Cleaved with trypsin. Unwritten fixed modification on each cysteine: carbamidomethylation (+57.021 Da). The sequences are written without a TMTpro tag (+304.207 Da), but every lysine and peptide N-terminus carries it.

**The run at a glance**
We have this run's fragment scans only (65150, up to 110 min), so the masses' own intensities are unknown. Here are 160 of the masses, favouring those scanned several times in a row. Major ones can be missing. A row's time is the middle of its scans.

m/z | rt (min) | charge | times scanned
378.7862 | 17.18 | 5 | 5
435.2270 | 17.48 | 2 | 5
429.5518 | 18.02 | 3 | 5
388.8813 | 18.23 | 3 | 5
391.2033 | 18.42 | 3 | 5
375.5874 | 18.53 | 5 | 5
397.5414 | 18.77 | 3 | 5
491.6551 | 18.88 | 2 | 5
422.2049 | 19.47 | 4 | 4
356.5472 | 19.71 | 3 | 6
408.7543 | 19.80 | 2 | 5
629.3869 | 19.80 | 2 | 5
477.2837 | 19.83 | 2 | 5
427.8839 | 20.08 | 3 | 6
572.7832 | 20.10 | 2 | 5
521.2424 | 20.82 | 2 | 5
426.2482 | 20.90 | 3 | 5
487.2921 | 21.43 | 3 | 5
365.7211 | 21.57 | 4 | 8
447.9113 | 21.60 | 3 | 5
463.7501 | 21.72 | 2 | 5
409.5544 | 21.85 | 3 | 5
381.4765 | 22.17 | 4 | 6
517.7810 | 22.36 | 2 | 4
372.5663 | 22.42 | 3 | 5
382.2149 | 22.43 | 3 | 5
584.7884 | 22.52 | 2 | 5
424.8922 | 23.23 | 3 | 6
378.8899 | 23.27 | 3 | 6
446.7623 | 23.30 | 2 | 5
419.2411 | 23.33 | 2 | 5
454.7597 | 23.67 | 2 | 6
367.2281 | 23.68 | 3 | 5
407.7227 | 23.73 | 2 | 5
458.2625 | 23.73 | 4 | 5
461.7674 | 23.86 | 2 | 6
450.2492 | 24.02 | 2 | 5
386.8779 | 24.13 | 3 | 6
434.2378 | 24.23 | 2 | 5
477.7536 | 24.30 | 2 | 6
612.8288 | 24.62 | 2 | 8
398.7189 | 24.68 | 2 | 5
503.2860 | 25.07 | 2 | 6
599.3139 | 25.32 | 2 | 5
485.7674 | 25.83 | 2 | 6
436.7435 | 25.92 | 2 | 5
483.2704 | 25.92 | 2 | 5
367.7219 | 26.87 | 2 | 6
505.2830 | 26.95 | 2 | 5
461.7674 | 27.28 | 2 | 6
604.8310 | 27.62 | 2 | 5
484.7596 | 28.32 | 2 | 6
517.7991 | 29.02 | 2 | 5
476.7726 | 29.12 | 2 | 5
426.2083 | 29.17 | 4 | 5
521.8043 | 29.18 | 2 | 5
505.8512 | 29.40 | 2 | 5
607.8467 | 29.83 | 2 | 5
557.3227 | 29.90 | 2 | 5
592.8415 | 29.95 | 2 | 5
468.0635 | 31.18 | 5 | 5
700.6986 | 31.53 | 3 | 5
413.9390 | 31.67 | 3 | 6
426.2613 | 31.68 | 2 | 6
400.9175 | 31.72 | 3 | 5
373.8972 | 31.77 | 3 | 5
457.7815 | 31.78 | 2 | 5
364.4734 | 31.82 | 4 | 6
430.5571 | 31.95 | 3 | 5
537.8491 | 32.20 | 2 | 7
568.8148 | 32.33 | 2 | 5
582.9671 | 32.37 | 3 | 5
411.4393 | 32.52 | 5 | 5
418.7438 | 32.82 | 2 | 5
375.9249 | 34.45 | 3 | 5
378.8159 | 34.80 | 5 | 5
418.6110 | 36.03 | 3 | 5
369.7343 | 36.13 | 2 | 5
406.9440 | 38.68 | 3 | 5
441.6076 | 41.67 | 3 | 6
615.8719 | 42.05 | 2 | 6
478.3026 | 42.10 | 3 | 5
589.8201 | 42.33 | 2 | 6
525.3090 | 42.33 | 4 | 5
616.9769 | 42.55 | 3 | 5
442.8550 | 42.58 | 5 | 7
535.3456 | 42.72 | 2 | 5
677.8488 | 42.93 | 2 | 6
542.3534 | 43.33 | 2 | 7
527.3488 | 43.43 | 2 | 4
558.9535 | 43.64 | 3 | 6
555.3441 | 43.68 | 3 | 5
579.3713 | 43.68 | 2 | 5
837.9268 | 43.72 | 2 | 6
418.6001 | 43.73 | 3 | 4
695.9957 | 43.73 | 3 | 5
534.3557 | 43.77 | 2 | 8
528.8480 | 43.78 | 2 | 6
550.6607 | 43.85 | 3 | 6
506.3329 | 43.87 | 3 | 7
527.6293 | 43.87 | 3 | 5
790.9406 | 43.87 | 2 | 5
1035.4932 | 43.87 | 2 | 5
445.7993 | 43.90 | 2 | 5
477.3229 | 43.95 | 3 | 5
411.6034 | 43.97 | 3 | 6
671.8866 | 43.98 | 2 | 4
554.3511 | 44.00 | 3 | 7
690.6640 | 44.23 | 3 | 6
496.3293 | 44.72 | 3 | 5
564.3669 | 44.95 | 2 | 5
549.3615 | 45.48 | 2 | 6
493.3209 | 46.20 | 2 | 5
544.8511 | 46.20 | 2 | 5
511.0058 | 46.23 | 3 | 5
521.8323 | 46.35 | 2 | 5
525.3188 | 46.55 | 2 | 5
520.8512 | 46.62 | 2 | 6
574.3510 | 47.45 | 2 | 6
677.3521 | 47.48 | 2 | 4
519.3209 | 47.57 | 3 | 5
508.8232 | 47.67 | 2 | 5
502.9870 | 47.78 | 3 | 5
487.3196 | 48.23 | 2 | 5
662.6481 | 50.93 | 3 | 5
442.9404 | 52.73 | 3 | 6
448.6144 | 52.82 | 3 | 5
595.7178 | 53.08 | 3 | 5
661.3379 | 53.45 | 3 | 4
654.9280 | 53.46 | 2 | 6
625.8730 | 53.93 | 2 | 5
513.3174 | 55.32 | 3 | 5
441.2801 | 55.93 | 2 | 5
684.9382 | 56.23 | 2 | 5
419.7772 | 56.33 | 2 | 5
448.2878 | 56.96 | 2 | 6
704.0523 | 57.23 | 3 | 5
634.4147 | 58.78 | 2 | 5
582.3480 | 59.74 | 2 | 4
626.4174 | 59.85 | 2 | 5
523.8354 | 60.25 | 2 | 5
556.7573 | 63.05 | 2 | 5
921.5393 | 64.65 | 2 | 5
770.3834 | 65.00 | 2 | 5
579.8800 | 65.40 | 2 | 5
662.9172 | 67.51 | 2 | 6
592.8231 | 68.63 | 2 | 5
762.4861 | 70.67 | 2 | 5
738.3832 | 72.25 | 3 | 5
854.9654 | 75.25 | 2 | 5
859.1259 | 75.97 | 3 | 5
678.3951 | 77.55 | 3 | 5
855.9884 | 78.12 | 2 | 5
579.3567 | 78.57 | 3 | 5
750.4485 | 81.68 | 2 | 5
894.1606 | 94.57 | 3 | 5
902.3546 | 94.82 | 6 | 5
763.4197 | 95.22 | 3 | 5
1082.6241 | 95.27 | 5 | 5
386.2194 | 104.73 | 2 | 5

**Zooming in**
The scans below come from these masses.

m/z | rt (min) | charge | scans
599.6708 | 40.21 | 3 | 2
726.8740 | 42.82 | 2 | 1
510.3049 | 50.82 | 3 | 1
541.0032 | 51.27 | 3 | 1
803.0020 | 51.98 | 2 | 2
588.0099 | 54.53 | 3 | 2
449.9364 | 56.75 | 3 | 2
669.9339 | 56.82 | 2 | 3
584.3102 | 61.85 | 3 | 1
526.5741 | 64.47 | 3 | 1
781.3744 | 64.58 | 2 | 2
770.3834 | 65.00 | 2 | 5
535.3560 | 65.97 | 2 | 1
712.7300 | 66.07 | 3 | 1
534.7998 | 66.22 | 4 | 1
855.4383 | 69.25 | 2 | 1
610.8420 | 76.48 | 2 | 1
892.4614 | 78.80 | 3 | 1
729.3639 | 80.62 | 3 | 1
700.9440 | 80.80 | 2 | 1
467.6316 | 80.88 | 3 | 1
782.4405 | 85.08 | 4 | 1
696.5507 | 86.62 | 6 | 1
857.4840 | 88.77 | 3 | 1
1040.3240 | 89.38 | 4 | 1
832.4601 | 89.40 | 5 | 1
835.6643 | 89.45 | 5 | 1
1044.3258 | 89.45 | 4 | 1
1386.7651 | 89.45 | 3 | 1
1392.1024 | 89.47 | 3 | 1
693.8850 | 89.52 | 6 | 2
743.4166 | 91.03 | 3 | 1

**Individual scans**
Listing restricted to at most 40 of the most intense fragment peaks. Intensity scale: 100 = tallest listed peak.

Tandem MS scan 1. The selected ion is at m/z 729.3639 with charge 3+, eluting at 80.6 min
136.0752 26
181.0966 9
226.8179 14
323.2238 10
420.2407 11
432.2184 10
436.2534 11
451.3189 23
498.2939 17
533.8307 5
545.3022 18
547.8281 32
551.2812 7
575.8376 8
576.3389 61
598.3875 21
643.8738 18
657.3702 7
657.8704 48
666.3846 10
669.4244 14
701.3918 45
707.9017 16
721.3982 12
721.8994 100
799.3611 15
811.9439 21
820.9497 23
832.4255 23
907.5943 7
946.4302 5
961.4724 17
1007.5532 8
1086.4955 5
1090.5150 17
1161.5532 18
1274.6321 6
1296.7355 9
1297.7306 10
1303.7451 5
Plausible peptides:
#1 MESM[Oxidation]FGTYSYAFK, fairly confident
#2 M[Oxidation]ESMFGTYSYAFK, doubtful
Ion assignments, assuming the first: 136.0752 -> immonium Y; 451.3189 -> y1+; 598.3875 -> y2+; 799.3611 -> b4+; 669.4244 -> y3+; 436.2534 -> b1+; 946.4302 -> b5+; 1086.4955 -> b7-H2O+

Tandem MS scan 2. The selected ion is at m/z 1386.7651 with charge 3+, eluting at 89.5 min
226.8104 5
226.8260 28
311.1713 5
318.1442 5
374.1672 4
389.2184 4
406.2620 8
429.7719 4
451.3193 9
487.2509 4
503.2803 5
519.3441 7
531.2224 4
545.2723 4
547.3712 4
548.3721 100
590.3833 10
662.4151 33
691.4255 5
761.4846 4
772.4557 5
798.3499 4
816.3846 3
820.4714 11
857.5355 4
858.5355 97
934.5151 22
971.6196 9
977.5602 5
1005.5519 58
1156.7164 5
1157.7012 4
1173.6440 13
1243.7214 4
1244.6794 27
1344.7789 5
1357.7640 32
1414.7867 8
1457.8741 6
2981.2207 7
Plausible peptides:
#1 TIATENAPAAIGPYVQGVDLGNMIITSGQIPVNPK, confident
Ion assignments: 548.3721 -> y2+; 858.5355 -> y5+; 1005.5519 -> b7+; 662.4151 -> y3+; 1357.7640 -> b11+; 1244.6794 -> b10+; 934.5151 -> b6+; 1173.6440 -> b9+; 820.4714 -> b5+; 590.3833 -> b3+; 451.3193 -> y1+; 971.6196 -> y6+; 1414.7867 -> b12+; 406.2620 -> b1+; 519.3441 -> b2+; 1457.8741 -> y11+; 691.4255 -> b4+; 318.1442 -> int. GPY; 977.5602 -> a7+; 311.1713 -> int. PVN; 1344.7789 -> y10+; 1243.7214 -> y9+; 545.2723 -> int. PYVQG; 429.7719 -> y5++; 761.4846 -> y4+; 374.1672 -> int. TSGQ

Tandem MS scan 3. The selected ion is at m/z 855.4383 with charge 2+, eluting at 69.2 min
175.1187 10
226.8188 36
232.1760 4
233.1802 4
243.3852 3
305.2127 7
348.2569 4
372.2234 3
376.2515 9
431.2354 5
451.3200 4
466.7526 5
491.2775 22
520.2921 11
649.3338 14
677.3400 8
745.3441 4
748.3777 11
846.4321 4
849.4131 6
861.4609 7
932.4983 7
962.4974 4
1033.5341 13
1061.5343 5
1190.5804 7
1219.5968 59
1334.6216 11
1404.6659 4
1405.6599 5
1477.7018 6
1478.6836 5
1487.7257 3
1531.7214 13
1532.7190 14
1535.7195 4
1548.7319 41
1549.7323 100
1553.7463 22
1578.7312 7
Plausible peptides:
#1 ADGEALAEEMTLR, confident
Ion assignments: 1219.5968 -> y11+; 491.2775 -> b2+; 649.3338 -> y5+; 1033.5341 -> y9+; 520.2921 -> y4+; 748.3777 -> b5+; 1334.6216 -> y12+; 175.1187 -> y1+; 376.2515 -> b1+; 677.3400 -> b4+; 305.2127 -> intact tag; 932.4983 -> b7+; 861.4609 -> b6+; 1190.5804 -> b9+; 849.4131 -> y7+; 1061.5343 -> b8+; 1405.6599 -> b11-H2O+ 13C; 962.4974 -> y8+; 348.2569 -> a1+; 1404.6659 -> b11-H2O+; 846.4321 -> precursor-H2O++; 372.2234 -> y3-NH3+

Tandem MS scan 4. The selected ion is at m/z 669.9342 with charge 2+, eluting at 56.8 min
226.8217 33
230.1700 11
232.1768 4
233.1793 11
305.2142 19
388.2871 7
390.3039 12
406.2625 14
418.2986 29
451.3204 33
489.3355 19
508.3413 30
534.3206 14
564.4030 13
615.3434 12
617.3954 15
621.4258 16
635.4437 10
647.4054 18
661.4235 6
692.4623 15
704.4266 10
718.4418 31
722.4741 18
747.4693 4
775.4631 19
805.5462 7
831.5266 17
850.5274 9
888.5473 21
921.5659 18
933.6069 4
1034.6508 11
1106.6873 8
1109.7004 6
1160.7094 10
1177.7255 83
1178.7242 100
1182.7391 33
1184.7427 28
Plausible peptides:
#1 LAQSALK, fairly confident
Ion assignments: 451.3204 -> y1+; 418.2986 -> b1+; 888.5473 -> b6+; 775.4631 -> b5+; 305.2142 -> intact tag; 489.3355 -> b2+; 722.4741 -> y4+; 921.5659 -> y6+; 617.3954 -> b3+; 564.4030 -> y2+; 390.3039 -> a1+; 704.4266 -> b4+; 635.4437 -> y3+; 850.5274 -> y5+; 661.4235 -> precursor-NH3++; 747.4693 -> a5+

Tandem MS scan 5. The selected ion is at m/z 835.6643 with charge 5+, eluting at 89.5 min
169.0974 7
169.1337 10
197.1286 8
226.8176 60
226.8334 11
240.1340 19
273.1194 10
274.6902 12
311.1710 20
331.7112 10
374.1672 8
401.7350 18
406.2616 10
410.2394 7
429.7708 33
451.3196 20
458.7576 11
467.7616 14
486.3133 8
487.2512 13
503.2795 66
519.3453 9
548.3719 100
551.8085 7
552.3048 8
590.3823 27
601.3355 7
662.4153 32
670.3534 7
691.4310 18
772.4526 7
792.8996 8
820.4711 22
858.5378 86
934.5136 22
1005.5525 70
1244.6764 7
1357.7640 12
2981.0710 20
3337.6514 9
Compared with scan 2, the neutral mass is about 16.01 Da heavier. The peaks in common include that scan's b7+, b10+, b11+, y1+, y2+, y3+, y5+ and y5++.
Plausible peptides:
#1 TIATENAPAAIGPYVQGVDLGNM[Oxidation]IITSGQIPVNPK, fairly confident
Ion assignments: 548.3719 -> y2+; 858.5378 -> y5+; 1005.5525 -> b7+; 429.7708 -> y5++; 662.4153 -> y3+; 590.3823 -> b3+; 820.4711 -> b5+; 934.5136 -> b6+; 311.1710 -> int. PVN; 451.3196 -> y1+; 240.1340 -> int. APA; 691.4310 -> b4+; 1357.7640 -> b11+; 274.6902 -> y2++; 331.7112 -> y3++; 273.1194 -> int. SGQ; 406.2616 -> b1+; 169.1337 -> int. PV-CO; 519.3453 -> b2+; 486.3133 -> y6++; 374.1672 -> int. TSGQ; 197.1286 -> int. PV; 169.0974 -> int. AP; 410.2394 -> int. PAAIG; 1244.6764 -> b10+

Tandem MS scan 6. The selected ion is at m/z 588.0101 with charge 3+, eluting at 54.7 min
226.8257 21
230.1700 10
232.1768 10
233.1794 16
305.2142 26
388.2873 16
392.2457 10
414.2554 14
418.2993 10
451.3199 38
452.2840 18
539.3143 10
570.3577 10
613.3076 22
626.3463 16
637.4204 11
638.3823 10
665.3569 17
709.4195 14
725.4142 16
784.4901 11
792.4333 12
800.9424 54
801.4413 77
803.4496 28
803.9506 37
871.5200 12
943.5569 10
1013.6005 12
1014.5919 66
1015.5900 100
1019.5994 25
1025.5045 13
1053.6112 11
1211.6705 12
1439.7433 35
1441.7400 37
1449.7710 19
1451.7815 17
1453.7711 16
Plausible peptides:
#1 FVSAPEGYRK, fairly confident
Ion assignments: 451.3199 -> y1+; 305.2142 -> intact tag; 452.2840 -> b1+; 709.4195 -> b4+; 414.2554 -> y4++; 1211.6705 -> y8+; 1053.6112 -> y6+; 638.3823 -> b3+

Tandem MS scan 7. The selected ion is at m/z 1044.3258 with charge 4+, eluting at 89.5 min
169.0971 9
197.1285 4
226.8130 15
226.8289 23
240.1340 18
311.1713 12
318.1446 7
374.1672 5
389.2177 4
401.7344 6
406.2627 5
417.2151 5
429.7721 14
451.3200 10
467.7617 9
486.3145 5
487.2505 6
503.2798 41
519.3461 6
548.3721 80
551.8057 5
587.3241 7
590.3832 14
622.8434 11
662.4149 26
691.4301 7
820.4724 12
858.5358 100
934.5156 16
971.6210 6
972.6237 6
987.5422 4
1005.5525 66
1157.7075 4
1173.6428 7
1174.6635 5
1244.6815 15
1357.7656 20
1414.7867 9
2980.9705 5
The same neutral mass as scan 5, in a different charge state and at about the same time. The peaks in common include that scan's b10+, b11+, y1+, y2+, y3+, y5+, y5++ and y6++.
Plausible peptides:
#1 TIATENAPAAIGPYVQGVDLGNM[Oxidation]IITSGQIPVNPK, fairly confident
Ion assignments: 858.5358 -> y5+; 548.3721 -> y2+; 1005.5525 -> b7+; 662.4149 -> y3+; 1357.7656 -> b11+; 240.1340 -> int. APA; 934.5156 -> b6+; 1244.6815 -> b10+; 590.3832 -> b3+; 429.7721 -> y5++; 311.1713 -> int. PVN; 820.4724 -> b5+; 451.3200 -> y1+; 169.0971 -> int. AP; 1414.7867 -> b12+; 318.1446 -> int. GPY; 1173.6428 -> b9+; 691.4301 -> b4+; 519.3461 -> b2+; 972.6237 -> y6+ 13C; 971.6210 -> y6+; 374.1672 -> int. TSGQ; 406.2627 -> b1+; 486.3145 -> y6++; 417.2151 -> int. GPYV; 197.1285 -> int. PV; 987.5422 -> b7-H2O+

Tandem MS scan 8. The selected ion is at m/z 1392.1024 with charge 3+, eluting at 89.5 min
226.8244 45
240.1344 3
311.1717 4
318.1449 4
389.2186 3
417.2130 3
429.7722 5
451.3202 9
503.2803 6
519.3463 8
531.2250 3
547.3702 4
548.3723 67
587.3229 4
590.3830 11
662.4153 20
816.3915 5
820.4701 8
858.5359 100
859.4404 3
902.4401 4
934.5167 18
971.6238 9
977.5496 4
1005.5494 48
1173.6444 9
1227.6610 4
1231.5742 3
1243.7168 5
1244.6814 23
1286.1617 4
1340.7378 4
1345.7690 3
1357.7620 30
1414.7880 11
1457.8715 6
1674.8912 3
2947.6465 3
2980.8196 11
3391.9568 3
The same neutral mass as scan 5, at another charge and at about the same time. Recurring here: scan 5's b7+, b10+, b11+, y1+, y2+, y3+, y5+ and y5++.
Plausible peptides:
#1 TIATENAPAAIGPYVQGVDLGNM[Oxidation]IITSGQIPVNPK, fairly confident
Ion assignments: 858.5359 -> y5+; 548.3723 -> y2+; 1005.5494 -> b7+; 1357.7620 -> b11+; 1244.6814 -> b10+; 662.4153 -> y3+; 934.5167 -> b6+; 590.3830 -> b3+; 1414.7880 -> b12+; 451.3202 -> y1+; 971.6238 -> y6+; 1173.6444 -> b9+; 519.3463 -> b2+; 820.4701 -> b5+; 1457.8715 -> y11+; 429.7722 -> y5++; 1340.7378 -> b11-NH3+; 318.1449 -> int. GPY; 311.1717 -> int. PVN; 1227.6610 -> b10-NH3+; 1674.8912 -> b14+; 240.1344 -> int. APA; 417.2130 -> int. GPYV

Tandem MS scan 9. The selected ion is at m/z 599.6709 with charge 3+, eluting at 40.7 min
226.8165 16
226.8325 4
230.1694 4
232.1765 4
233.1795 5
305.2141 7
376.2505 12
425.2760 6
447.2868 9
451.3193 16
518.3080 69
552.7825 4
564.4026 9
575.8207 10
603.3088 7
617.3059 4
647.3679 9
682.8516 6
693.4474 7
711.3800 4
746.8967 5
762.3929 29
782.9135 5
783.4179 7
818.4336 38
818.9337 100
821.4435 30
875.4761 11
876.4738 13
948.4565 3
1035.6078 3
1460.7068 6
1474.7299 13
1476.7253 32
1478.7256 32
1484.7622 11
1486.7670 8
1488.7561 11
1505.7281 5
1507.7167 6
Plausible peptides:
#1 AAAEDGEREIK, confident
Ion assignments: 518.3080 -> y6++; 762.3929 -> b5+; 451.3193 -> y1+; 376.2505 -> b1+; 575.8207 -> y7++; 647.3679 -> b4+; 447.2868 -> b2+; 564.4026 -> y2+; 305.2141 -> intact tag; 693.4474 -> y3+; 425.2760 -> y4++; 711.3800 -> y10++; 552.7825 -> b8++; 617.3059 -> b9++; 948.4565 -> b7+; 1035.6078 -> y6+

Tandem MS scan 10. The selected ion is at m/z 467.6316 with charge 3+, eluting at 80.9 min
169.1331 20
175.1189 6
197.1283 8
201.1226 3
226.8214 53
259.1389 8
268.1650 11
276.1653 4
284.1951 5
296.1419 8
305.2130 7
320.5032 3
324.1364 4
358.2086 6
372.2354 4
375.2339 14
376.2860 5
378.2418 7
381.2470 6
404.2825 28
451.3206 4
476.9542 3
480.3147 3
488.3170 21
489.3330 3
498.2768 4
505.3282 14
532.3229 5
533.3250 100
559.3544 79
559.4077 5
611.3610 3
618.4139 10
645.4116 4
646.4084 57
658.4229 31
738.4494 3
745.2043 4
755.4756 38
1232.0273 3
Plausible peptides:
#1 VEIPVALVTR, tentative
#2 VELPVALVTR, tentative
Ion assignments, assuming the first: 533.3250 -> b2+; 559.3544 -> y5+; 646.4084 -> b3+; 755.4756 -> y7+; 658.4229 -> y6+; 404.2825 -> b1+; 488.3170 -> y4+; 169.1331 -> int. PV-CO; 505.3282 -> a2+; 375.2339 -> y3+; 268.1650 -> int. PVA; 618.4139 -> a3+; 259.1389 -> y2-NH3+; 197.1283 -> int. PV; 378.2418 -> y7++; 305.2130 -> intact tag; 175.1189 -> y1+; 358.2086 -> y3-NH3+; 381.2470 -> int. IPVA; 284.1951 -> int. VAL; 376.2860 -> a1+; 276.1653 -> y2+; 201.1226 -> int. VT; 738.4494 -> y7-NH3+; 480.3147 -> int. PVALV

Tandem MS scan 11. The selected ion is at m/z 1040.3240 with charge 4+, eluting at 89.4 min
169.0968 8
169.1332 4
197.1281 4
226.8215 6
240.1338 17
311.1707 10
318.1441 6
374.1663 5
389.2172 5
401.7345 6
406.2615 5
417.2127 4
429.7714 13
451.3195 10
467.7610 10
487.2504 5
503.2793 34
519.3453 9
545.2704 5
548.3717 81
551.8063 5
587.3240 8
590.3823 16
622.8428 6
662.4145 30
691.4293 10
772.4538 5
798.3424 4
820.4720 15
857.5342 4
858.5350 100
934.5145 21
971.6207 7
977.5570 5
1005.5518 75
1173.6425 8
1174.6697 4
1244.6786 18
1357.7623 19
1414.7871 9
Same neutral mass as scan 2, in a different charge state and at about the same time. Shared peaks include scan 2's b11+, b12+, y1+, y2+, y3+, y5+, y5++ and y6+.
Plausible peptides:
#1 TIATENAPAAIGPYVQGVDLGNMIITSGQIPVNPK, fairly confident
Ion assignments: 858.5350 -> y5+; 548.3717 -> y2+; 1005.5518 -> b7+; 662.4145 -> y3+; 934.5145 -> b6+; 1357.7623 -> b11+; 1244.6786 -> b10+; 240.1338 -> int. APA; 590.3823 -> b3+; 820.4720 -> b5+; 429.7714 -> y5++; 691.4293 -> b4+; 311.1707 -> int. PVN; 451.3195 -> y1+; 1414.7871 -> b12+; 519.3453 -> b2+; 1173.6425 -> b9+; 169.0968 -> int. AP; 971.6207 -> y6+; 318.1441 -> int. GPY; 545.2704 -> int. PYVQG; 977.5570 -> a7+; 374.1663 -> int. TSGQ; 406.2615 -> b1+; 417.2127 -> int. GPYV; 197.1281 -> int. PV; 169.1332 -> int. PV-CO

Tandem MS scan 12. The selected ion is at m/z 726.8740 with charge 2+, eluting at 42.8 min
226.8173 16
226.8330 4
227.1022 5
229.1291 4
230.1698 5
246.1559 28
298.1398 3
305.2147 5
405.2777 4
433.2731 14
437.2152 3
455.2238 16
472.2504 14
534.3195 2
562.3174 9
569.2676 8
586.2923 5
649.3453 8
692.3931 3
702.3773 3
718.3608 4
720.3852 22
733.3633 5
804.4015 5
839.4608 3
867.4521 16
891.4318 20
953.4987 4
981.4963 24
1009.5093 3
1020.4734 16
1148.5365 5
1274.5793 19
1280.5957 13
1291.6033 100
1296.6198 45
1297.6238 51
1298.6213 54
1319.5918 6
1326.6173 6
Plausible peptides:
#1 QESAFNPEAR, confident
Ion assignments: 246.1559 -> y2+; 981.4963 -> b6+; 720.3852 -> b4+; 891.4318 -> y8+; 867.4521 -> b5+; 455.2238 -> y4-NH3+; 1020.4734 -> y9+; 472.2504 -> y4+; 433.2731 -> b1+; 562.3174 -> b2+; 569.2676 -> y5-NH3+; 649.3453 -> b3+; 733.3633 -> y6+; 586.2923 -> y5+; 804.4015 -> y7+; 305.2147 -> intact tag; 405.2777 -> a1+; 229.1291 -> y2-NH3+; 953.4987 -> a6+; 718.3608 -> precursor-NH3++; 298.1398 -> int. PEA; 839.4608 -> a5+; 692.3931 -> a4+; 437.2152 -> y8-H2O++; 702.3773 -> b4-H2O+; 534.3195 -> a2+

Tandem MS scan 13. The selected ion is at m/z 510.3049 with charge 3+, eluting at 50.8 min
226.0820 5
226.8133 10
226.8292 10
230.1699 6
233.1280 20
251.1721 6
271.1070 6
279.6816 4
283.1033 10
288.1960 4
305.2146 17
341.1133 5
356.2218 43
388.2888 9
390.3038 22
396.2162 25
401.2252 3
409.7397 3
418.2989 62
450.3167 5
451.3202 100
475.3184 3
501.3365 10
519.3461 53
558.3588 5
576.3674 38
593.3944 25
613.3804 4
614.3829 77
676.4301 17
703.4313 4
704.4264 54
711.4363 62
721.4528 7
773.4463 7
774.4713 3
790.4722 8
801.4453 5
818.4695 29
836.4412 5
Plausible peptides:
#1 ITGQNPYK, confident
Ion assignments: 451.3202 -> y1+; 614.3829 -> y2+; 711.4363 -> y3+; 418.2989 -> b1+; 704.4264 -> b4+; 519.3461 -> b2+; 356.2218 -> y3++; 576.3674 -> b3+; 818.4695 -> b5+; 390.3038 -> a1+; 676.4301 -> a4+; 305.2146 -> intact tag; 501.3365 -> b2-H2O+; 790.4722 -> a5+; 801.4453 -> b5-NH3+; 558.3588 -> b3-H2O+

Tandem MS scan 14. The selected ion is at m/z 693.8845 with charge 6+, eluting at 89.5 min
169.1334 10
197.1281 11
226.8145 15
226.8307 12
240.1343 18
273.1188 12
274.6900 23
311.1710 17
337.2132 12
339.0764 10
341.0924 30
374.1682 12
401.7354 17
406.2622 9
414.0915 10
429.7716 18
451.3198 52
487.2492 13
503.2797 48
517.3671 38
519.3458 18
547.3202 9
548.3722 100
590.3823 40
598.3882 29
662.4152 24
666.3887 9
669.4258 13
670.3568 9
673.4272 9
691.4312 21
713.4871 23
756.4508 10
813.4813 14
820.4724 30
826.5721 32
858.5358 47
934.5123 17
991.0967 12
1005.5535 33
The same neutral mass as scan 11, at another charge and at about the same time. The peaks in common include scan 11's b5+, b6+, b7+, y1+, y2+, y3+, y5+ and y5++.
Plausible peptides:
#1 TIATENAPAAIGPYVQGVDLGNMIITSGQIPVNPK, fairly confident
Ion assignments: 548.3722 -> y2+; 451.3198 -> y1+; 858.5358 -> y5+; 590.3823 -> b3+; 1005.5535 -> b7+; 820.4724 -> b5+; 662.4152 -> y3+; 274.6900 -> y2++; 691.4312 -> b4+; 519.3458 -> b2+; 429.7716 -> y5++; 240.1343 -> int. APA; 311.1710 -> int. PVN; 934.5123 -> b6+; 273.1188 -> int. SGQ; 374.1682 -> int. TSGQ; 197.1281 -> int. PV; 169.1334 -> int. PV-CO; 406.2622 -> b1+

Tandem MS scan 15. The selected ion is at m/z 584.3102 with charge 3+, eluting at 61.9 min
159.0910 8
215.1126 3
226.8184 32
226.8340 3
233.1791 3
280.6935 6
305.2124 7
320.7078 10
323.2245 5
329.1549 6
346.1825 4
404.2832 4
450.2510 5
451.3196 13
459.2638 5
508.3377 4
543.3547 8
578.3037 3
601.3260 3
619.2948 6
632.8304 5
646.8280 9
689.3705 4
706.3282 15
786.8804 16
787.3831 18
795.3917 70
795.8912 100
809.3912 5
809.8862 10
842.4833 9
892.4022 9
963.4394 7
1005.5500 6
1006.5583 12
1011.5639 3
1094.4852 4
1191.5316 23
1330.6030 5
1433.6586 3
Plausible peptides:
#1 VRPMAWSCLGGGR, confident
Ion assignments: 1191.5316 -> y11+; 706.3282 -> y7+; 320.7078 -> b3-NH3++; 646.8280 -> b8++; 892.4022 -> y8+; 842.4833 -> b5-NH3+; 159.0910 -> immonium W; 543.3547 -> b2-NH3+; 305.2124 -> intact tag; 963.4394 -> y9+; 329.1549 -> y4-NH3+; 280.6935 -> b2++; 619.2948 -> y6+; 1330.6030 -> y12-NH3+; 459.2638 -> y5+; 346.1825 -> y4+; 1094.4852 -> y10+; 404.2832 -> b1+; 578.3037 -> precursor-H2O+++; 215.1126 -> y2-NH3+

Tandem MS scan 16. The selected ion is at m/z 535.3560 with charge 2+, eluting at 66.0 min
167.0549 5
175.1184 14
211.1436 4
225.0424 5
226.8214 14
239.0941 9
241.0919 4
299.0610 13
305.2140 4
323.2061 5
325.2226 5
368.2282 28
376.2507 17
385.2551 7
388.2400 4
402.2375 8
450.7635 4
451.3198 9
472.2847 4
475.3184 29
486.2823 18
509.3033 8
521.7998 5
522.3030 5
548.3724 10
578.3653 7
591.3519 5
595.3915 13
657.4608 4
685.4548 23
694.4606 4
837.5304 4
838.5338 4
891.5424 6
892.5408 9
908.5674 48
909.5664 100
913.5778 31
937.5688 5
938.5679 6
Plausible peptides:
#1 AVPLPLR, fairly confident
Ion assignments: 475.3184 -> b2+; 368.2282 -> y3-NH3+; 685.4548 -> b4+; 376.2507 -> b1+; 175.1184 -> y1+; 595.3915 -> y5+; 385.2551 -> y3+; 578.3653 -> y5-NH3+; 694.4606 -> y6+; 657.4608 -> a4+; 305.2140 -> intact tag

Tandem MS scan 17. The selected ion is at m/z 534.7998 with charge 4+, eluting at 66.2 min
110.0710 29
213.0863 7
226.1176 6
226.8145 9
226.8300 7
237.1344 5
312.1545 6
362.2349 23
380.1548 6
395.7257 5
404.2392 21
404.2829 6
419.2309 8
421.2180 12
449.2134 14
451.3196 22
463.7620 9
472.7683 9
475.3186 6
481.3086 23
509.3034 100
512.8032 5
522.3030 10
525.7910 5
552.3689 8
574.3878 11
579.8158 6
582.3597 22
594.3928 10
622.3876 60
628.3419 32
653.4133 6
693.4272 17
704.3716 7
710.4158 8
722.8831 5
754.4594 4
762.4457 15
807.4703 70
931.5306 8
Plausible peptides:
#1 GFLASTPDVHPQMK, confident
Ion assignments: 509.3034 -> b2+; 807.4703 -> y4+; 622.3876 -> b3+; 628.3419 -> y8++; 110.0710 -> immonium H; 362.2349 -> b1+; 481.3086 -> a2+; 451.3196 -> y1+; 582.3597 -> y2+; 404.2392 -> y4++; 693.4272 -> b4+; 762.4457 -> b5-H2O+; 449.2134 -> int. PDVH; 522.3030 -> y6++; 594.3928 -> a3+; 472.7683 -> y5++; 419.2309 -> y8+++; 710.4158 -> y3+; 213.0863 -> int. PD; 579.8158 -> y7++; 312.1545 -> int. PDV; 226.1176 -> int. PQ; 237.1344 -> int. VH; 395.7257 -> y4-NH3++

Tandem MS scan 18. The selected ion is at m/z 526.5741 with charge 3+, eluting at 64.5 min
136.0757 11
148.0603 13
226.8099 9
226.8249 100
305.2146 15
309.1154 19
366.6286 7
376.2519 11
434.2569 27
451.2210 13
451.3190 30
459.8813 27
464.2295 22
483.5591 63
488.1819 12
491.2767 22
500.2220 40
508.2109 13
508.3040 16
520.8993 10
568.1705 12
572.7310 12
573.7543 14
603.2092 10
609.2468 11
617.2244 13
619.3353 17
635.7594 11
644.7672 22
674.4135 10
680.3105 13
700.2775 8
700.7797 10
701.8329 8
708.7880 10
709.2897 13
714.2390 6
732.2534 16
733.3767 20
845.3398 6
Plausible peptides:
#1 EGQNLDFVGGAE, carrying a calcium ion in place of two protons (+37.947 Da) at an undetermined site, fairly confident
Ion assignments: 434.2569 -> b1+; 491.2767 -> b2+; 733.3767 -> b4+; 619.3353 -> b3+; 732.2534 -> y7+; 305.2146 -> intact tag; 148.0603 -> y1+; 520.8993 -> precursor-NH3+++; 845.3398 -> y8+; 714.2390 -> y7-H2O+

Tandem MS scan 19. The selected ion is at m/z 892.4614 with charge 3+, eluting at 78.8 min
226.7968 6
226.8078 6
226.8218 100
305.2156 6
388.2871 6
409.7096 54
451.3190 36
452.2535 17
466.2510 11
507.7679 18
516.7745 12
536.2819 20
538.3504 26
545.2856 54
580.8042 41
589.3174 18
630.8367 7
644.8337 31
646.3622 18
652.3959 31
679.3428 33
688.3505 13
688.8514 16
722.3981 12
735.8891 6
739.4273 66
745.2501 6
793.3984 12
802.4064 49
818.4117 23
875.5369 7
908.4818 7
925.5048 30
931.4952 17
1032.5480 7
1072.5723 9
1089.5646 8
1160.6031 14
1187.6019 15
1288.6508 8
Plausible peptides:
#1 FGHGDITGAQSLDFWSNSK, confident
Ion assignments: 739.4273 -> y4+; 545.2856 -> b8++; 409.7096 -> b5++; 802.4064 -> b13++; 580.8042 -> b9++; 451.3190 -> y1+; 679.3428 -> b11-H2O++; 652.3959 -> y3+; 644.8337 -> b10++; 925.5048 -> y5+; 538.3504 -> y2+; 818.4117 -> b5+; 536.2819 -> b8-H2O++; 646.3622 -> b3+; 507.7679 -> b7-H2O++; 931.4952 -> b6+; 688.8514 -> b11++ 13C; 1187.6019 -> y7+; 1160.6031 -> b9+; 688.3505 -> b11++; 516.7745 -> b7++; 793.3984 -> b13-H2O++; 722.3981 -> y4-NH3+; 466.2510 -> b6++; 1072.5723 -> y6+; 1288.6508 -> b10+; 1089.5646 -> b8+; 908.4818 -> y5-NH3+; 1032.5480 -> b7+; 305.2156 -> intact tag; 735.8891 -> b12-H2O++

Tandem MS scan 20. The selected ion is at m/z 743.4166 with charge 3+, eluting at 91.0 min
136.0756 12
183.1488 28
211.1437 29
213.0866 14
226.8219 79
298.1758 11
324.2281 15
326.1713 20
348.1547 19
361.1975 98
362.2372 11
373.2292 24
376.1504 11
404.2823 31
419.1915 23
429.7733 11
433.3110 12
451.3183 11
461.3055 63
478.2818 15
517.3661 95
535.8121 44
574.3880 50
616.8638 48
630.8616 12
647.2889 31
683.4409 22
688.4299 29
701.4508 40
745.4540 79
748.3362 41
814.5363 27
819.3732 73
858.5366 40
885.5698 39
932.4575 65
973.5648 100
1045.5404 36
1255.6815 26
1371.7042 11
Plausible peptides:
#1 GVLNGIDPILIATGNDWR, confident
Ion assignments: 973.5648 -> b7+; 361.1975 -> y2+; 745.4540 -> b5+; 819.3732 -> y7+; 932.4575 -> y8+; 461.3055 -> b2+; 574.3880 -> b3+; 748.3362 -> y6+; 858.5366 -> b6+; 1045.5404 -> y9+; 647.2889 -> y5+; 211.1437 -> int. PI; 688.4299 -> b4+; 183.1488 -> int. PI-CO; 1255.6815 -> y11+; 326.1713 -> int. IDP; 324.2281 -> int. PIL; 213.0866 -> int. DP; 433.3110 -> a2+; 362.2372 -> b1+

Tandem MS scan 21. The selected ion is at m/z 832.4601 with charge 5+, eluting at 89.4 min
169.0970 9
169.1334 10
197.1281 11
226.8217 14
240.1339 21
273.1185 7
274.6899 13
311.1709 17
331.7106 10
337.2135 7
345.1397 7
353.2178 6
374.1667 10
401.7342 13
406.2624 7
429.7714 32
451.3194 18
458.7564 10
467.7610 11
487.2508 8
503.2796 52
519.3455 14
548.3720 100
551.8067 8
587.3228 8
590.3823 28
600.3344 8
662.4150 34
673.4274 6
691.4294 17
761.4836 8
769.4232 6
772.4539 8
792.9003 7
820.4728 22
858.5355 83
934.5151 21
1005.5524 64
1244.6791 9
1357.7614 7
Same neutral mass as scan 14, at another charge and at about the same time. Shared peaks include that scan's b6+, b7+, y1+, y2+, y2++, y3+, y5+ and y5++.
Plausible peptides:
#1 TIATENAPAAIGPYVQGVDLGNMIITSGQIPVNPK, fairly confident
Ion assignments: 548.3720 -> y2+; 858.5355 -> y5+; 1005.5524 -> b7+; 662.4150 -> y3+; 429.7714 -> y5++; 590.3823 -> b3+; 820.4728 -> b5+; 240.1339 -> int. APA; 934.5151 -> b6+; 451.3194 -> y1+; 691.4294 -> b4+; 311.1709 -> int. PVN; 519.3455 -> b2+; 274.6899 -> y2++; 197.1281 -> int. PV; 169.1334 -> int. PV-CO; 331.7106 -> y3++; 374.1667 -> int. TSGQ; 1244.6791 -> b10+; 169.0970 -> int. AP; 761.4836 -> y4+; 1357.7614 -> b11+; 345.1397 -> int. TEN; 406.2624 -> b1+; 273.1185 -> int. SGQ; 353.2178 -> int. PAAI

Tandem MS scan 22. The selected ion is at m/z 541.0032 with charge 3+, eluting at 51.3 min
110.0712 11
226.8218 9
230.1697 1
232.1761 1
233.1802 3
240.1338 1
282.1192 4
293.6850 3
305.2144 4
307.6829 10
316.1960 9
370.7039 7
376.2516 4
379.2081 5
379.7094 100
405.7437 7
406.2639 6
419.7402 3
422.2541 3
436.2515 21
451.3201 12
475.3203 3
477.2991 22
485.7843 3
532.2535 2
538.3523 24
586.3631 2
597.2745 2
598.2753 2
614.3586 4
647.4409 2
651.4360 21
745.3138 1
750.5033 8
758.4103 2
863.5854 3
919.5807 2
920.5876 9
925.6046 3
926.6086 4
Plausible peptides: none found

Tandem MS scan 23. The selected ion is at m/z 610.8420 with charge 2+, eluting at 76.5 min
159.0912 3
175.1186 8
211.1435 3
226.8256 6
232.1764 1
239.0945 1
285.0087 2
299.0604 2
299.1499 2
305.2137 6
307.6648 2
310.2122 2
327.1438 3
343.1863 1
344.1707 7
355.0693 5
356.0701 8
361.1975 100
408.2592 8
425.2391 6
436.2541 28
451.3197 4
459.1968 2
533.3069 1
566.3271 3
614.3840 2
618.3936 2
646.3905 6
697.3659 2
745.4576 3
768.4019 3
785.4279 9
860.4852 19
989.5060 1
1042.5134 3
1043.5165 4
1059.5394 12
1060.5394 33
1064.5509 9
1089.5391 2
Plausible peptides:
#1 MPIVDWR, confident
Ion assignments: 361.1975 -> y2+; 436.2541 -> b1+; 860.4852 -> b5+; 785.4279 -> y6+; 175.1186 -> y1+; 408.2592 -> a1+; 344.1707 -> y2-NH3+; 646.3905 -> b3+; 305.2137 -> intact tag; 425.2391 -> int. PIVD; 159.0912 -> immonium W; 745.4576 -> b4+; 211.1435 -> int. PI; 768.4019 -> y6-NH3+; 618.3936 -> a3+; 310.2122 -> int. PIV; 459.1968 -> y3-NH3+; 533.3069 -> b2+; 343.1863 -> y2-H2O+

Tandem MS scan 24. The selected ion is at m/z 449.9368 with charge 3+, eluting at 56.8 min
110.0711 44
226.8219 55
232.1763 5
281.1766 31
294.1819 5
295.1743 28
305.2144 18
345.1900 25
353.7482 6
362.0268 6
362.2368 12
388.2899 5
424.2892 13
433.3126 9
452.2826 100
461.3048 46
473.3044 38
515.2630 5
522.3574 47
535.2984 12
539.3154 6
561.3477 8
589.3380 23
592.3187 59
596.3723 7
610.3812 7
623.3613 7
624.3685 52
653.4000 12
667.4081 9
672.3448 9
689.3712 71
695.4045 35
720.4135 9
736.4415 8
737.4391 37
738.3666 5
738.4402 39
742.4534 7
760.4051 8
Plausible peptides:
#1 GVYAMAK, fairly confident
Ion assignments: 624.3685 -> b3+; 522.3574 -> y2+; 461.3048 -> b2+; 695.4045 -> b4+; 305.2144 -> intact tag; 362.2368 -> b1+; 653.4000 -> y3+; 433.3126 -> a2+; 667.4081 -> a4+; 596.3723 -> a3+

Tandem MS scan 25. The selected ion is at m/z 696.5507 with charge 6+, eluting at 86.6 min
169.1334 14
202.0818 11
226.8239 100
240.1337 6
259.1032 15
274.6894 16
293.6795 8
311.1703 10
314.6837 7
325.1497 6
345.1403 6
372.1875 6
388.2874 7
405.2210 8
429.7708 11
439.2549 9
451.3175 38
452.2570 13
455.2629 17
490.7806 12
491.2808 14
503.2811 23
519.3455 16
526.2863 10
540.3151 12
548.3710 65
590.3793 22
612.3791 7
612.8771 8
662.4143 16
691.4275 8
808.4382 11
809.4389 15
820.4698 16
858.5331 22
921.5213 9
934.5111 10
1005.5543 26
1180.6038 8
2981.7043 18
The same neutral mass as scan 7, in a different charge state, but 3 min earlier. Recurring here: scan 7's b5+, b6+, b7+, y1+, y2+, y3+, y5+ and y5++.
Plausible peptides:
#1 TIATENAPAAIGPYVQGVDLGNM[Oxidation]IITSGQIPVNPK, fairly confident
Ion assignments: 548.3710 -> y2+; 451.3175 -> y1+; 1005.5543 -> b7+; 858.5331 -> y5+; 590.3793 -> b3+; 274.6894 -> y2++; 662.4143 -> y3+; 519.3455 -> b2+; 820.4698 -> b5+; 429.7708 -> y5++; 934.5111 -> b6+; 311.1703 -> int. PVN; 691.4275 -> b4+; 240.1337 -> int. APA; 345.1403 -> int. TEN

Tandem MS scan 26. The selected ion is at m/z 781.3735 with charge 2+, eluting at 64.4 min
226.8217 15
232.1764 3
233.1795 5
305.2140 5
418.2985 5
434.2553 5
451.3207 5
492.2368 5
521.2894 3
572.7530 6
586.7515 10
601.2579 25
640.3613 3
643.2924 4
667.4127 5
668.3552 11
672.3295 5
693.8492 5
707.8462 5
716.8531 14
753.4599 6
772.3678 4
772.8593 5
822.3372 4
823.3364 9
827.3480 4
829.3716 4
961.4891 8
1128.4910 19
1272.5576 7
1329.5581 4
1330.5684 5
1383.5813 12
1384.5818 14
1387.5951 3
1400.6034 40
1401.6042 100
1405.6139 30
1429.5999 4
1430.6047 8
Plausible peptides:
#1 EGQNLDFVGGAE with a sodium ion in place of a proton (+21.982 Da) (unlocalised), doubtful
Ion assignments: 601.2579 -> y6+; 1128.4910 -> y11+; 961.4891 -> b6+; 434.2553 -> b1+; 305.2140 -> intact tag; 772.8593 -> precursor-NH3++; 772.3678 -> precursor-H2O++; 829.3716 -> y8+

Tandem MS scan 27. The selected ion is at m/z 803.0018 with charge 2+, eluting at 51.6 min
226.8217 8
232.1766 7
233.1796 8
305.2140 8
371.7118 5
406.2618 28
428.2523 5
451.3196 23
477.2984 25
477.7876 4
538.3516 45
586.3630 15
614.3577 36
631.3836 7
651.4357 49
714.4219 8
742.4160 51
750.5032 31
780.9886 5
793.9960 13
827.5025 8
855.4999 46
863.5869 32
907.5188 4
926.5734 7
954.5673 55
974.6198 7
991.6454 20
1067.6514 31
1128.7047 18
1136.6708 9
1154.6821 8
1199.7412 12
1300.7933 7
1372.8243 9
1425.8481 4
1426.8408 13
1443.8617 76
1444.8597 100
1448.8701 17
Plausible peptides:
#1 TAHQLVLSK, confident
Ion assignments: 954.5673 -> b6+; 742.4160 -> b4+; 651.4357 -> y3+; 855.4999 -> b5+; 538.3516 -> y2+; 614.3577 -> b3+; 863.5869 -> y5+; 1067.6514 -> b7+; 750.5032 -> y4+; 406.2618 -> b1+; 477.2984 -> b2+; 451.3196 -> y1+; 991.6454 -> y6+; 1128.7047 -> y7+; 586.3630 -> a3+; 793.9960 -> precursor-H2O++; 1199.7412 -> y8+; 1136.6708 -> b8-H2O+; 1154.6821 -> b8+; 305.2140 -> intact tag; 714.4219 -> a4+; 827.5025 -> a5+; 926.5734 -> a6+; 974.6198 -> y6-NH3+; 428.2523 -> b5++; 371.7118 -> b4++; 477.7876 -> b6++

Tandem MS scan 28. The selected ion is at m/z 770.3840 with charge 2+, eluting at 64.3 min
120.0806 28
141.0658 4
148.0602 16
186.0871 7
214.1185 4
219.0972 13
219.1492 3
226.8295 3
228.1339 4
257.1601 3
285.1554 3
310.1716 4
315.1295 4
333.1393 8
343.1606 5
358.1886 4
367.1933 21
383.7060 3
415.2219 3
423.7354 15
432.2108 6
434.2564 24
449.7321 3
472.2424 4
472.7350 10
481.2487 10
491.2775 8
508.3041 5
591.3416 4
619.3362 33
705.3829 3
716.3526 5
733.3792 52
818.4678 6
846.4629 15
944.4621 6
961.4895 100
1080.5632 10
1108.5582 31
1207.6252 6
Relative to scan 18, this peptide measures about 37.95 Da lighter. Shared peaks include that scan's b1+, b2+, b3+, b4+ and y1+.
Plausible peptides:
#1 EGQNLDFVGGAE, confident
Ion assignments: 961.4895 -> b6+; 733.3792 -> b4+; 619.3362 -> b3+; 1108.5582 -> b7+; 120.0806 -> immonium F; 434.2564 -> b1+; 148.0602 -> y1+; 846.4629 -> b5+; 219.0972 -> y2+; 1080.5632 -> a7+; 333.1393 -> y4+; 491.2775 -> b2+; 186.0871 -> int. GQ; 432.2108 -> y5+; 1207.6252 -> b8+; 944.4621 -> b6-NH3+; 818.4678 -> a5+; 343.1606 -> int. NLD; 716.3526 -> b4-NH3+; 315.1295 -> y4-H2O+; 228.1339 -> int. NL; 214.1185 -> int. VGG; 591.3416 -> a3+; 285.1554 -> int. VGGA; 705.3829 -> a4+

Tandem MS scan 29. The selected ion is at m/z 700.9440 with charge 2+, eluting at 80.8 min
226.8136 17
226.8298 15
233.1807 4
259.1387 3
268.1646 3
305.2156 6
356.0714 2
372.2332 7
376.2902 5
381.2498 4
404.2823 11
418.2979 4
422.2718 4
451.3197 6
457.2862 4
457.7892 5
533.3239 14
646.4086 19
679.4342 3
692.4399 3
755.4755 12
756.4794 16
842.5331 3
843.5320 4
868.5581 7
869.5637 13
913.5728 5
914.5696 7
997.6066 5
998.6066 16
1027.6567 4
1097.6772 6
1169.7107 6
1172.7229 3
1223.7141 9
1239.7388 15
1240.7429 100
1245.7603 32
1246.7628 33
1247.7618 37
Plausible peptides:
#1 VEIPVALVTR, tentative
#2 VELPVALVTR, tentative
Ion assignments, assuming the first: 646.4086 -> b3+; 533.3239 -> b2+; 755.4755 -> y7+; 404.2823 -> b1+; 868.5581 -> y8+; 305.2156 -> intact tag; 997.6066 -> y9+; 376.2902 -> a1+; 913.5728 -> b6+; 259.1387 -> y2-NH3+; 842.5331 -> b5+

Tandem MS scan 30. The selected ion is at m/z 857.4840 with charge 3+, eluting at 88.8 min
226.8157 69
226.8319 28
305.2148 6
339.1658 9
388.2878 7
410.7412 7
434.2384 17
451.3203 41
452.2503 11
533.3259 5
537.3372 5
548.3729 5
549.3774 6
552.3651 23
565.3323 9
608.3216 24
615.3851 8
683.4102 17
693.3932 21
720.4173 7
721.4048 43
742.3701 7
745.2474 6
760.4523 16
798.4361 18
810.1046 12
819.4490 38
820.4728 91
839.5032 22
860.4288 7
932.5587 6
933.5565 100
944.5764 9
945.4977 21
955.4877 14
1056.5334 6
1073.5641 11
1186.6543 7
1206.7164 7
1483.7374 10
Plausible peptides:
#1 SSEIVIPPGSLLQFDMTK, confident
Ion assignments: 933.5565 -> b6+; 820.4728 -> b5+; 721.4048 -> b4+; 451.3203 -> y1+; 819.4490 -> y12++; 608.3216 -> b3+; 552.3651 -> y2+; 945.4977 -> y5+; 798.4361 -> y4+; 683.4102 -> y3+; 1073.5641 -> y6+; 452.2503 -> int. PPGSL; 565.3323 -> int. PPGSLL; 339.1658 -> int. PPGS; 1186.6543 -> y7+; 1056.5334 -> y6-NH3+; 305.2148 -> intact tag

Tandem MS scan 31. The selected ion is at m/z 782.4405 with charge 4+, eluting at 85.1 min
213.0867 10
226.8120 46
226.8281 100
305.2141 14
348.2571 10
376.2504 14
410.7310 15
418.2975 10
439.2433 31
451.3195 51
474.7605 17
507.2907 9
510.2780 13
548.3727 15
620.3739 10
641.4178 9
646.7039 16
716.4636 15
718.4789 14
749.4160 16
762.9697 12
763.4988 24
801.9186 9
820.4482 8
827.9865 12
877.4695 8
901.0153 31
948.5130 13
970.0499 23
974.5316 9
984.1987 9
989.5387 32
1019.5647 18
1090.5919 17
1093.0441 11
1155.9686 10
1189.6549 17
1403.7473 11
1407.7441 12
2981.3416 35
Plausible peptides:
#1 AMIEAGAAAVHFEDQLAS[Formyl]VKK, fairly confident
Ion assignments: 451.3195 -> y1+; 901.0153 -> y10++; 1019.5647 -> b8+; 1189.6549 -> b10+; 1090.5919 -> b9+; 646.7039 -> y11+++; 749.4160 -> b4+; 376.2504 -> b1+; 305.2141 -> intact tag; 948.5130 -> b7+; 762.9697 -> y8++; 348.2571 -> a1+; 620.3739 -> b3+; 507.2907 -> b2+; 641.4178 -> y6++; 801.9186 -> b13++; 877.4695 -> b6+; 820.4482 -> b5+

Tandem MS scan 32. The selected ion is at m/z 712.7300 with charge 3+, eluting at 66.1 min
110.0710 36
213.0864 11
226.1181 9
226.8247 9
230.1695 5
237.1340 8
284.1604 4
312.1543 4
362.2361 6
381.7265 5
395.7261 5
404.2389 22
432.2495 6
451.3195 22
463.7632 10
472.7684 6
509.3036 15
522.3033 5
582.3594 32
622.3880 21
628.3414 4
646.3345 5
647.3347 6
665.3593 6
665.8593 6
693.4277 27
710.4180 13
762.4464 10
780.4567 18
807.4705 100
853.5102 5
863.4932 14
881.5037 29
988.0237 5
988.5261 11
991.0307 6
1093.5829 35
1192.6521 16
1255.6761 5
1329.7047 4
The same neutral mass as scan 17, in a different charge state and at about the same time. Recurring here: scan 17's y1+, y2+, y3+, y4+, y4++, y5++, y6++ and y8++.
Plausible peptides:
#1 GFLASTPDVHPQMK, confident
Ion assignments: 807.4705 -> y4+; 110.0710 -> immonium H; 1093.5829 -> b8+; 582.3594 -> y2+; 881.5037 -> b6+; 693.4277 -> b4+; 404.2389 -> y4++; 451.3195 -> y1+; 622.3880 -> b3+; 780.4567 -> b5+; 1192.6521 -> b9+; 509.3036 -> b2+; 863.4932 -> b6-H2O+; 710.4180 -> y3+; 213.0864 -> int. PD; 762.4464 -> b5-H2O+; 226.1181 -> int. PQ; 237.1340 -> int. VH; 665.8593 -> b10++ 13C; 362.2361 -> b1+; 472.7684 -> y5++; 665.3593 -> b10++; 1255.6761 -> y8+; 522.3033 -> y6++; 853.5102 -> a6+; 395.7261 -> y4-NH3++; 1329.7047 -> b10+; 312.1543 -> int. PDV; 628.3414 -> y8++

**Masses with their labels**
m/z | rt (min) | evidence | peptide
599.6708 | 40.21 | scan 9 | AAAEDGEREIK
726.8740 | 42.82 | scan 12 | QESAFNPEAR
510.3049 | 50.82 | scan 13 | ITGQNPYK
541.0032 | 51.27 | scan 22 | no label
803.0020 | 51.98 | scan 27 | TAHQLVLSK
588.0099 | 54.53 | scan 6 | FVSAPEGYRK
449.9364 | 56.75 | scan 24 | GVYAMAK
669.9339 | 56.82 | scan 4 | LAQSALK
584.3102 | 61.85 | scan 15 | VRPMAWSCLGGGR
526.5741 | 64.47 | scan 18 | EGQNLDFVGGAE plus a calcium ion in place of two protons (+37.947 Da), site not determined
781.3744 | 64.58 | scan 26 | EGQNLDFVGGAE + a sodium ion in place of a proton (+21.982 Da) (site open) (only a guess)
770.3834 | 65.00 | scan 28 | EGQNLDFVGGAE
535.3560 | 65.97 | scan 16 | AVPLPLR
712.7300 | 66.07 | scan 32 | GFLASTPDVHPQMK
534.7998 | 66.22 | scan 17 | GFLASTPDVHPQMK
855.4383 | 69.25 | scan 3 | ADGEALAEEMTLR
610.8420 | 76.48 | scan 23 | MPIVDWR
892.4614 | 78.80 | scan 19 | FGHGDITGAQSLDFWSNSK
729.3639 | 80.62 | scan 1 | MESM[Oxidation]FGTYSYAFK (site uncertain)
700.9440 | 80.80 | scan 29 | VEIPVALVTR (I or L uncertain)
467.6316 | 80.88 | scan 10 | VEIPVALVTR (I or L uncertain)
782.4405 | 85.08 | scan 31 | AMIEAGAAAVHFEDQLAS[Formyl]VKK
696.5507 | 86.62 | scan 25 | TIATENAPAAIGPYVQGVDLGNM[Oxidation]IITSGQIPVNPK
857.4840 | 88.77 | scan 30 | SSEIVIPPGSLLQFDMTK
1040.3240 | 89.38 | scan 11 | TIATENAPAAIGPYVQGVDLGNMIITSGQIPVNPK
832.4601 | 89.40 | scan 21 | TIATENAPAAIGPYVQGVDLGNMIITSGQIPVNPK
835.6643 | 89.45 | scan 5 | TIATENAPAAIGPYVQGVDLGNM[Oxidation]IITSGQIPVNPK
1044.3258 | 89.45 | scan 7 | TIATENAPAAIGPYVQGVDLGNM[Oxidation]IITSGQIPVNPK
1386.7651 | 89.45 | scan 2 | TIATENAPAAIGPYVQGVDLGNMIITSGQIPVNPK
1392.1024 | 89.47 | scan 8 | TIATENAPAAIGPYVQGVDLGNM[Oxidation]IITSGQIPVNPK
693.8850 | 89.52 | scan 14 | TIATENAPAAIGPYVQGVDLGNMIITSGQIPVNPK
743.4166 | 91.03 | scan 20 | GVLNGIDPILIATGNDWR